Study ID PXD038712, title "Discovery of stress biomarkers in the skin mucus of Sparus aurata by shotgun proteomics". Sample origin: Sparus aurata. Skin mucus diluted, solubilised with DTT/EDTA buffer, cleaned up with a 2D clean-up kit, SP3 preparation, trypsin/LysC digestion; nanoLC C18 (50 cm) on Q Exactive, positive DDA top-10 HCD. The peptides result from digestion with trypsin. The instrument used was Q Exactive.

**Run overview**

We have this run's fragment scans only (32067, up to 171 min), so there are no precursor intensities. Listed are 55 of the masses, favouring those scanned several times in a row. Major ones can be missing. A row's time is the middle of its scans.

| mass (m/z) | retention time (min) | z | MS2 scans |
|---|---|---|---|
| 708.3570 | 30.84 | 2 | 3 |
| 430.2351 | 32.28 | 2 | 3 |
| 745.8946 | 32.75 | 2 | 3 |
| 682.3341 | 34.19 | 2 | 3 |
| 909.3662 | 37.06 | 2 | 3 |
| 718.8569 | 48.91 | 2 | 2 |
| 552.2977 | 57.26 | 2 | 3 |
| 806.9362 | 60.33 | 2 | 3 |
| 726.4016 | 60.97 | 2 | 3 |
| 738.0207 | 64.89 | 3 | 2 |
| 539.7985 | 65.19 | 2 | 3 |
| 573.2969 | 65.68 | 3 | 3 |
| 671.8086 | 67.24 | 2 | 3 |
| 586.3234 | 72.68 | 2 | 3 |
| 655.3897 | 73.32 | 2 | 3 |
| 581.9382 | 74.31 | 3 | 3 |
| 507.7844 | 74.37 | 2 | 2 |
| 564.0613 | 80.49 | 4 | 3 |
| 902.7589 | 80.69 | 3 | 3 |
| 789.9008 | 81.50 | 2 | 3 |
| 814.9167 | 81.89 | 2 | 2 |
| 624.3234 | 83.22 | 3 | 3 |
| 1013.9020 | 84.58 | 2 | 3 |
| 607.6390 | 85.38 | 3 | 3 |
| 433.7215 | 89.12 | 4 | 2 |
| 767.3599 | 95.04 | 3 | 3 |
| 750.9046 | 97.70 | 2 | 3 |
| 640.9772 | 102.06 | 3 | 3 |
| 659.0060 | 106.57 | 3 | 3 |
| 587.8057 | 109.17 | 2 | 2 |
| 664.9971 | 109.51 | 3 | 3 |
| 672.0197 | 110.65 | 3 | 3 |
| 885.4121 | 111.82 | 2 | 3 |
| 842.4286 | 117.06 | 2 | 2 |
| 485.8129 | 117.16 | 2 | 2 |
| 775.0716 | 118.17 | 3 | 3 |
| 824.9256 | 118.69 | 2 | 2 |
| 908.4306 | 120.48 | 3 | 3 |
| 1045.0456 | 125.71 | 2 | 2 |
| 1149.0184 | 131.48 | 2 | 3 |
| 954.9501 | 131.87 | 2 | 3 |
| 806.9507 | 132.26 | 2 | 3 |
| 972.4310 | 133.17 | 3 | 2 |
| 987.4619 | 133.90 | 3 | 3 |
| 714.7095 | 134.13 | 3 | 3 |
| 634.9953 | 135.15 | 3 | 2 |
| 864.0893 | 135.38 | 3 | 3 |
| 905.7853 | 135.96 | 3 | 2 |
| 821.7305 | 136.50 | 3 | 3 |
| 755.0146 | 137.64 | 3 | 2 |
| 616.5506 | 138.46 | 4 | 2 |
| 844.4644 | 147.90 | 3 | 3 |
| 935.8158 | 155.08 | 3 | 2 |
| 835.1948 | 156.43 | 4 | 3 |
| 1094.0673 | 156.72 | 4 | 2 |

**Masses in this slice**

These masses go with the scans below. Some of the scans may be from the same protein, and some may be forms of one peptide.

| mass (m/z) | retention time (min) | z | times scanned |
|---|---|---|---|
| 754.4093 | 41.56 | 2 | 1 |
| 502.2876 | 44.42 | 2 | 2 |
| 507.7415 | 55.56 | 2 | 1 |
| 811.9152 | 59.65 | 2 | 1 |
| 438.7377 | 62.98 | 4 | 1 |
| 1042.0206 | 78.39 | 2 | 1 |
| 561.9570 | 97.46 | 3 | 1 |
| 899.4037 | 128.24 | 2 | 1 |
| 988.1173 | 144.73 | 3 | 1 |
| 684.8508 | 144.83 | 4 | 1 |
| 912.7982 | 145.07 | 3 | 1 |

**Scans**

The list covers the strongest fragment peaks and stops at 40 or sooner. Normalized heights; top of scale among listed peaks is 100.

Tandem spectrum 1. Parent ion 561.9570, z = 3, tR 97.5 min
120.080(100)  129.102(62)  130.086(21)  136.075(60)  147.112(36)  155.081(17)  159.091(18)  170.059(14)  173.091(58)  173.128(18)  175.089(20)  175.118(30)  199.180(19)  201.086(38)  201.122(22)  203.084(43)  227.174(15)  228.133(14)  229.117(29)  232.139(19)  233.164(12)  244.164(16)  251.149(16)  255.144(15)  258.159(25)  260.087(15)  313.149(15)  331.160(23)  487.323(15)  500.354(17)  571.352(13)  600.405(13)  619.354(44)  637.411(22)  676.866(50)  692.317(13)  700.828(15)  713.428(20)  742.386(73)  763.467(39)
Peak labels:
- y1 +R, 175.118
- y5, 571.352
- y10²⁺, 619.354
- y11²⁺ +D, 676.866
- y12²⁺ +M, 742.386
- b2 +AE, 201.086
- y2-NH3, 255.144
- a2, 173.091
- imm(Y), 136.075
Ranked matches:
1. AEMDAYRLYTVVPR, probability 0.90
From: Isoleucine--tRNA ligase, cytoplasmic (IARS1, A0A671U5C9)

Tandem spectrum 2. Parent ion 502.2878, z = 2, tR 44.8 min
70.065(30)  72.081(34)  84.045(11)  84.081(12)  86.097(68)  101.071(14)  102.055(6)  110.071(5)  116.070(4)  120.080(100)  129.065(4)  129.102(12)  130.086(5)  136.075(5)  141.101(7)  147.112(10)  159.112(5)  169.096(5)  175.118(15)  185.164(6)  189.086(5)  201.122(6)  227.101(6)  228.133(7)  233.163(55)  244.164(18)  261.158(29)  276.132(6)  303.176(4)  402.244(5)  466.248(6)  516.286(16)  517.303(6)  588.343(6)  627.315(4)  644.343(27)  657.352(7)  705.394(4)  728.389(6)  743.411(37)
Peak labels:
- y1 +R, 175.118
- y2 +Q, 303.176
- y3 +V, 402.244
- y4 +N, 516.286
- y5 +Q, 644.343
- y6 +V, 743.411
- b2 +FL, 261.158
- y5-NH3, 627.315
- a2, 233.163
- int VQ, 228.133
- imm(V), 72.081
- imm(Q-NH3), 84.045
- imm(L/I), 86.097
- imm(Q), 101.071
- imm(F), 120.080
Ranked matches:
1. FLVQNVQR, probability 0.99
From: Isoleucine--tRNA ligase, cytoplasmic (IARS1, A0A671U5C9)

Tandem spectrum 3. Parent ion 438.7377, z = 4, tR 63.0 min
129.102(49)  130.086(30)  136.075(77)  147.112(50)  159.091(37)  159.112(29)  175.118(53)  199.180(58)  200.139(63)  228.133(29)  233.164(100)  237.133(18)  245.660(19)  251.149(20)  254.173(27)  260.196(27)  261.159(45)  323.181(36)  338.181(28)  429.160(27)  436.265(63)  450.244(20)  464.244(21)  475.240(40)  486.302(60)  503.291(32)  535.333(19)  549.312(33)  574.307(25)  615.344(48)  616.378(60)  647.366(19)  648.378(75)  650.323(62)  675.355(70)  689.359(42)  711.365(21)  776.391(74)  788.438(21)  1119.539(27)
Peak labels:
- y1 +R, 175.118
- y2 +Y, 338.181
- y3 +H, 475.240
- y4 +V, 574.307
- y5 +T, 675.355
- y6 +I, 788.438
- y9 +SDE, 1119.539
- b3 +KGH, 323.181
- b4 +L, 436.265
- b5 +V, 535.333
- int PSDE, 429.160
- imm(Y), 136.075
Ranked matches:
1. KGHLVPSDEITVHYR as its M+1 isotope, probability 0.99
From: Isoleucine--tRNA ligase, cytoplasmic (IARS1, A0A671U5C9)

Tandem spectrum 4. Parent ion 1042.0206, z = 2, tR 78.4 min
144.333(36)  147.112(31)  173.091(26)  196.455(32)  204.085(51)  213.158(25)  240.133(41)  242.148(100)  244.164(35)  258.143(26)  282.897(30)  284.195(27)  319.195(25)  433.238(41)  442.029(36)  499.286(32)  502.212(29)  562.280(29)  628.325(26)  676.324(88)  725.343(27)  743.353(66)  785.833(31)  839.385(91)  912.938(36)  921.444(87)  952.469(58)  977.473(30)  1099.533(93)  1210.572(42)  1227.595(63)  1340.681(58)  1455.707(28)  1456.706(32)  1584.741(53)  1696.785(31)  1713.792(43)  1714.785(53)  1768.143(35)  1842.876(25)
Peak labels:
- y1 +K, 147.112
- y3 +TA, 319.195
- y4 +N, 433.238
- y5 +E, 562.280
- y6 +N, 676.324
- y7 +Y, 839.385
- y8 +L, 952.469
- y9 +F, 1099.533
- y10 +Q, 1227.595
- y11 +I, 1340.681
- y12 +D, 1455.707
- y13 +E, 1584.741
- y14 +E, 1713.792
- y15²⁺ +K, 921.444
- b2 +LQ, 242.148
- b4 +KE, 499.286
- b5 +E, 628.325
- b6 +D, 743.353
- y10-NH3, 1210.572
- y15-NH3²⁺, 912.938
- b6-H2O, 725.343
- int TA, 173.091
- int KE-H2O, 240.133
- int KE, 258.143
- int KEED, 502.212
- y12 M+1, 1456.706
- y14 M+1, 1714.785
Ranked matches:
1. LQKEEDIQFLYNENTAK, probability 0.99
From: Isoleucine--tRNA ligase, cytoplasmic (IARS1, A0A671U5C9)

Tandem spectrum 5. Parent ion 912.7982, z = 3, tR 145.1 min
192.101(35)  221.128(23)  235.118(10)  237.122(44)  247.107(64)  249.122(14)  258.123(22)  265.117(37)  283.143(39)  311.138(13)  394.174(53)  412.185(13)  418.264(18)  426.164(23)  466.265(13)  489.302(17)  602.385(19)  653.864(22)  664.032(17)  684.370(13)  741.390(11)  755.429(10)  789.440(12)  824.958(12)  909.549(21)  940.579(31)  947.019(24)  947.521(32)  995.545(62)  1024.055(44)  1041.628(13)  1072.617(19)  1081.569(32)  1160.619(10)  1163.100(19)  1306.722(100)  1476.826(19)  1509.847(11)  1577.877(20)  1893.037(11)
Peak labels:
- y4, 418.264
- y5 +A, 489.302
- y6 +L, 602.385
- y9 +GHI, 909.549
- y10 +Y, 1072.617
- y12 +PH, 1306.722
- y12²⁺, 653.864
- y14 +GL, 1476.826
- y15 +T, 1577.877
- y15²⁺, 789.440
- y16²⁺ +A, 824.958
- y18 +PF, 1893.037
- y18²⁺, 947.019
- y19²⁺ +P, 995.545
- y20²⁺ +G, 1024.055
- y21²⁺ +D, 1081.569
- y22²⁺ +Y, 1163.100
- b2 +YT, 265.117
- b3 +F, 412.185
- b2-H2O, 247.107
- b3-H2O, 394.174
- a2, 237.122
- int TF-CO, 221.128
- int PH, 235.118
- int TF, 249.122
- int FY-CO, 283.143
- int FY, 311.138
- int FYD, 426.164
- y18²⁺ M+1, 947.521
Ranked matches:
1. YTFYDGPPFATGLPHYGHILAGTIK, probability 0.99
From: Isoleucine--tRNA ligase, cytoplasmic (IARS1, A0A671U5C9)

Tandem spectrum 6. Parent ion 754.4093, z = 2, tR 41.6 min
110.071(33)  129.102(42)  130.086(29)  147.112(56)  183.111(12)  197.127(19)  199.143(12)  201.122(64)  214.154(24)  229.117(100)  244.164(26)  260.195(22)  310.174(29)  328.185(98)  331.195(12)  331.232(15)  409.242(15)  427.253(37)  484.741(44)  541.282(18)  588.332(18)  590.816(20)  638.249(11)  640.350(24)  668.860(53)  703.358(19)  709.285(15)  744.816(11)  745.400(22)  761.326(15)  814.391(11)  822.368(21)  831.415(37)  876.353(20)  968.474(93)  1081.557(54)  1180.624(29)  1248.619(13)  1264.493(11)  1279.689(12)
Peak labels:
- y1 +K, 147.112
- y2 +L, 260.195
- y3 +A, 331.232
- y5 +QE, 588.332
- y6 +D, 703.358
- y7 +Q, 831.415
- y8 +H, 968.474
- y8²⁺, 484.741
- y9 +I, 1081.557
- y9²⁺, 541.282
- y10 +V, 1180.624
- y10²⁺, 590.816
- y11 +V, 1279.689
- y11²⁺, 640.350
- b2 +EV, 229.117
- b3 +V, 328.185
- b4 +V, 427.253
- b11, 1248.619
- y1-H2O, 129.102
- y1-NH3, 130.086
- y7-NH3, 814.391
- b3-H2O, 310.174
- b4-H2O, 409.242
- a2, 201.122
- parent-H2O²⁺, 745.400
- int VV, 199.143
- imm(H), 110.071
Ranked matches:
1. EVVVIHQDQEALK, probability 0.99
From: Isoleucine--tRNA ligase, cytoplasmic (IARS1, A0A671U5C9)
Apparently also in the isolation window: QIDC[Carbamidomethyl]LDGEDESPK (2+, m/z 753.32): y2 244.164, y3 331.195, y7 761.326, y8 876.353, y11 1264.493

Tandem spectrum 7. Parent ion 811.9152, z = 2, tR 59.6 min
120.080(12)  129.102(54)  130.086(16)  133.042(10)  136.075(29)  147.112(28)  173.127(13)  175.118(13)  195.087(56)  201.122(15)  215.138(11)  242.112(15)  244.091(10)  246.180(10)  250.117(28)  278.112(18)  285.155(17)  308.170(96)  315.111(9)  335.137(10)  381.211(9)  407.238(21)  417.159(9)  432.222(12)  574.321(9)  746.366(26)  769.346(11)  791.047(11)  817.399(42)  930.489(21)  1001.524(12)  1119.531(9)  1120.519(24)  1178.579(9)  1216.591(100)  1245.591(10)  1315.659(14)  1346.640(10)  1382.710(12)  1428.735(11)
Peak labels:
- y1 +R, 175.118
- y9, 1119.531
- y10 +P, 1216.591
- y11 +V, 1315.659
- y12 +L, 1428.735
- b2 +GH, 195.087
- b3 +L, 308.170
- b4 +V, 407.238
- int TV-CO, 173.127
- int TV, 201.122
- int IT, 215.138
- imm(Y), 136.075
Ranked matches:
1. GHLVPSDEITVHYR, probability 0.90
From: Isoleucine--tRNA ligase, cytoplasmic (IARS1, A0A671U5C9)

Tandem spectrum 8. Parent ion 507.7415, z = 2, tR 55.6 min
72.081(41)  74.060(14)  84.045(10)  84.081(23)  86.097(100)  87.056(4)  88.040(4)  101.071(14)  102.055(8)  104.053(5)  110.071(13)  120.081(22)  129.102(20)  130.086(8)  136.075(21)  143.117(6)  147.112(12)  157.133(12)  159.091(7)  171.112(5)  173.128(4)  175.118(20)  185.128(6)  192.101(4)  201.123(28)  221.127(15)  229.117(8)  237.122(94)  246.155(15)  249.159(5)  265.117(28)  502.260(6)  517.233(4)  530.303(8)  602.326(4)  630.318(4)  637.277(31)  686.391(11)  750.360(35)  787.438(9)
Peak labels:
- y1 +R, 175.118
- y2 +A, 246.155
- y5 +MME, 637.277
- y6 +I, 750.360
- b2 +TY, 265.117
- a1, 74.060
- a2, 237.122
- imm(E-H2O), 84.045
- imm(L/I), 86.097
- imm(E), 102.055
- imm(M), 104.053
- imm(Y), 136.075
Ranked matches:
1. TYIMMEAR, probability 0.99
From: Isoleucine--tRNA ligase, cytoplasmic (IARS1, A0A671U5C9)

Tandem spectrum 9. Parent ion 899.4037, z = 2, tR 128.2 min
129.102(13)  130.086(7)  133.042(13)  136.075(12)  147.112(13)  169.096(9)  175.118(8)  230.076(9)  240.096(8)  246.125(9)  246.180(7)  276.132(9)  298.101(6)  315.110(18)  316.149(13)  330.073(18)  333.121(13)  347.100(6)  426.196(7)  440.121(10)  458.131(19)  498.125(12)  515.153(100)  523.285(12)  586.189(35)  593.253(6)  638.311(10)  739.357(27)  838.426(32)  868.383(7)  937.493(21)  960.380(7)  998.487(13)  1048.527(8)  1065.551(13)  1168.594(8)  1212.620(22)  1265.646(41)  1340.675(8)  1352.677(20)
Peak labels:
- y1 +K, 147.112
- y2 +V, 246.180
- y4 +NY, 523.285
- y5 +D, 638.311
- y6 +T, 739.357
- y7 +V, 838.426
- y8 +V, 937.493
- y9 +Q, 1065.551
- y10 +F, 1212.620
- y12 +GA, 1340.675
- b3 +C[Pyro-carbamidomethyl]GE, 330.073
- b4 +Q, 458.131
- b5 +G, 515.153
- b6 +A, 586.189
- b9 +FQV, 960.380
- y1-H2O, 129.102
- y1-NH3, 130.086
- y9-NH3, 1048.527
- y11-H2O, 1265.646
- b4-H2O, 440.121
- b5-NH3, 498.125
- int DN, 230.076
- int FQ, 276.132
- int VTD, 316.149
- imm(Y), 136.075
Ranked matches:
1. C[Pyro-carbamidomethyl]GEQGAFQVVTDNYVK, probability 0.70
From: Isoleucine--tRNA ligase, cytoplasmic (IARS1, A0A671U5C9), if the peptide is right

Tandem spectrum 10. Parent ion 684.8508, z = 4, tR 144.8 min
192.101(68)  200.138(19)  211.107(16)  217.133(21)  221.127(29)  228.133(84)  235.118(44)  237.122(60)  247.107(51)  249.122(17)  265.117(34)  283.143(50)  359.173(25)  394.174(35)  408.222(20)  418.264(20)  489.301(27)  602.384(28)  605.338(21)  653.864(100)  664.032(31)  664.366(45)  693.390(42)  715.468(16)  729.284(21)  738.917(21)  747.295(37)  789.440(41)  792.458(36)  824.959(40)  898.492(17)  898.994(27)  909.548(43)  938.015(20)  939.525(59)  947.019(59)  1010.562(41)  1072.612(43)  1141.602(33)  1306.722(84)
The same neutral mass as scan 5, at another charge and at about the same time. The peaks in common include that scan's y6, y9, y10, y12, y12²⁺, y15²⁺, y16²⁺ and y18²⁺.
Peak labels:
- y4, 418.264
- y5 +A, 489.301
- y6 +L, 602.384
- y7 +I, 715.468
- y9 +GH, 909.548
- y10 +Y, 1072.612
- y11²⁺ +H, 605.338
- y12 +P, 1306.722
- y12²⁺, 653.864
- y14²⁺ +GL, 738.917
- y15²⁺ +T, 789.440
- y16²⁺ +A, 824.959
- y17²⁺ +F, 898.492
- y18²⁺ +P, 947.019
- y19³⁺ +P, 664.032
- b2 +YT, 265.117
- b6, 747.295
- y18-H2O²⁺, 938.015
- b2-H2O, 247.107
- b3-H2O, 394.174
- b6-H2O, 729.284
- a2, 237.122
- int TF-CO, 221.127
- int PH, 235.118
- int TF, 249.122
- y19³⁺ M+1, 664.366
- y17²⁺ M+1, 898.994
Ranked matches:
1. YTFYDGPPFATGLPHYGHILAGTIK, probability 0.99
From: Isoleucine--tRNA ligase, cytoplasmic (IARS1, A0A671U5C9)

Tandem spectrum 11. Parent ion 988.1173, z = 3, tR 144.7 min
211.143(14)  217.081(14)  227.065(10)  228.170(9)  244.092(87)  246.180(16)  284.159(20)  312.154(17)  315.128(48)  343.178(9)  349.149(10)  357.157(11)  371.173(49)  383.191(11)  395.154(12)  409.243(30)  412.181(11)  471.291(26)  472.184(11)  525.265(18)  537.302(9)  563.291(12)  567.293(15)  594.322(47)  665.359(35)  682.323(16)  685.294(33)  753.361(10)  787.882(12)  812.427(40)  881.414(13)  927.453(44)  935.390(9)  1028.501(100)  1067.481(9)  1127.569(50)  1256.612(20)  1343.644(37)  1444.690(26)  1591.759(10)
Peak labels:
- y2 +VK, 246.180
- y3 +Y, 409.243
- y4 +Q, 537.302
- y5 +G, 594.322
- y6 +A, 665.359
- y7 +F, 812.427
- y8 +D, 927.453
- y9 +T, 1028.501
- y10 +V, 1127.569
- y11 +E, 1256.612
- y12 +S, 1343.644
- y13 +T, 1444.690
- y14 +F, 1591.759
- b2 +DQ, 244.092
- b3 +A, 315.128
- b4 +P, 412.181
- b5 +I, 525.265
- b6 +C[Carbamidomethyl], 685.294
- b8 +PV, 881.414
- b10 +DA, 1067.481
- y2-H2O, 228.170
- b2-NH3, 227.065
- b4-NH3, 395.154
- int PI, 211.143
- int SE, 217.081
- int PVD, 312.154
- int GQY, 349.149
- int C[Carbamidomethyl]PV, 357.157
- int PIC[Carbamidomethyl], 371.173
- int PVDA, 383.191
- int C[Carbamidomethyl]PVD, 472.184
- int PIC[Carbamidomethyl]PV, 567.293
- int PIC[Carbamidomethyl]PVD, 682.323
Ranked matches:
1. DQAPIC[Carbamidomethyl]PVDASGC[Carbamidomethyl]FTSEVTDFAGQYVK, probability 0.99
From: Isoleucine--tRNA ligase, cytoplasmic (IARS1, A0A671U5C9)

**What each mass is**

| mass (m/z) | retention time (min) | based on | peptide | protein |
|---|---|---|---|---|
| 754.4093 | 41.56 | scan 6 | EVVVIHQDQEALK | IARS1 |
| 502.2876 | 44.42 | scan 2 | FLVQNVQR | IARS1 |
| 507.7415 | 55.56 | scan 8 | TYIMMEAR | IARS1 |
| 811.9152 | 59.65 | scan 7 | GHLVPSDEITVHYR | IARS1 |
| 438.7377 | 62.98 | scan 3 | KGHLVPSDEITVHYR as its M+1 isotope | IARS1 |
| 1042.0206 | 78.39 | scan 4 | LQKEEDIQFLYNENTAK | IARS1 |
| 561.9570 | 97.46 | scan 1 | AEMDAYRLYTVVPR | IARS1 |
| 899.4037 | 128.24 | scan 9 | C[Pyro-carbamidomethyl]GEQGAFQVVTDNYVK (uncertain) | IARS1, if the peptide is right |
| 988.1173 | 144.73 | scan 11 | DQAPIC[Carbamidomethyl]PVDASGC[Carbamidomethyl]FTSEVTDFAGQYVK | IARS1 |
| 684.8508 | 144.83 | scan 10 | YTFYDGPPFATGLPHYGHILAGTIK | IARS1 |
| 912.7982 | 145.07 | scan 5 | YTFYDGPPFATGLPHYGHILAGTIK | IARS1 |

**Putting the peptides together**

- Scans 1, 2, 3, 4, 5, 6, 7, 8, 10 and 11: 9 peptides of Isoleucine--tRNA ligase, cytoplasmic (IARS1, A0A671U5C9). These scans cover residues 67-91, 281-288, 371-397, 688-712, 735-748, 875-887 and 1026-1040 of its 1294 residues. Scan 9 may belong here too.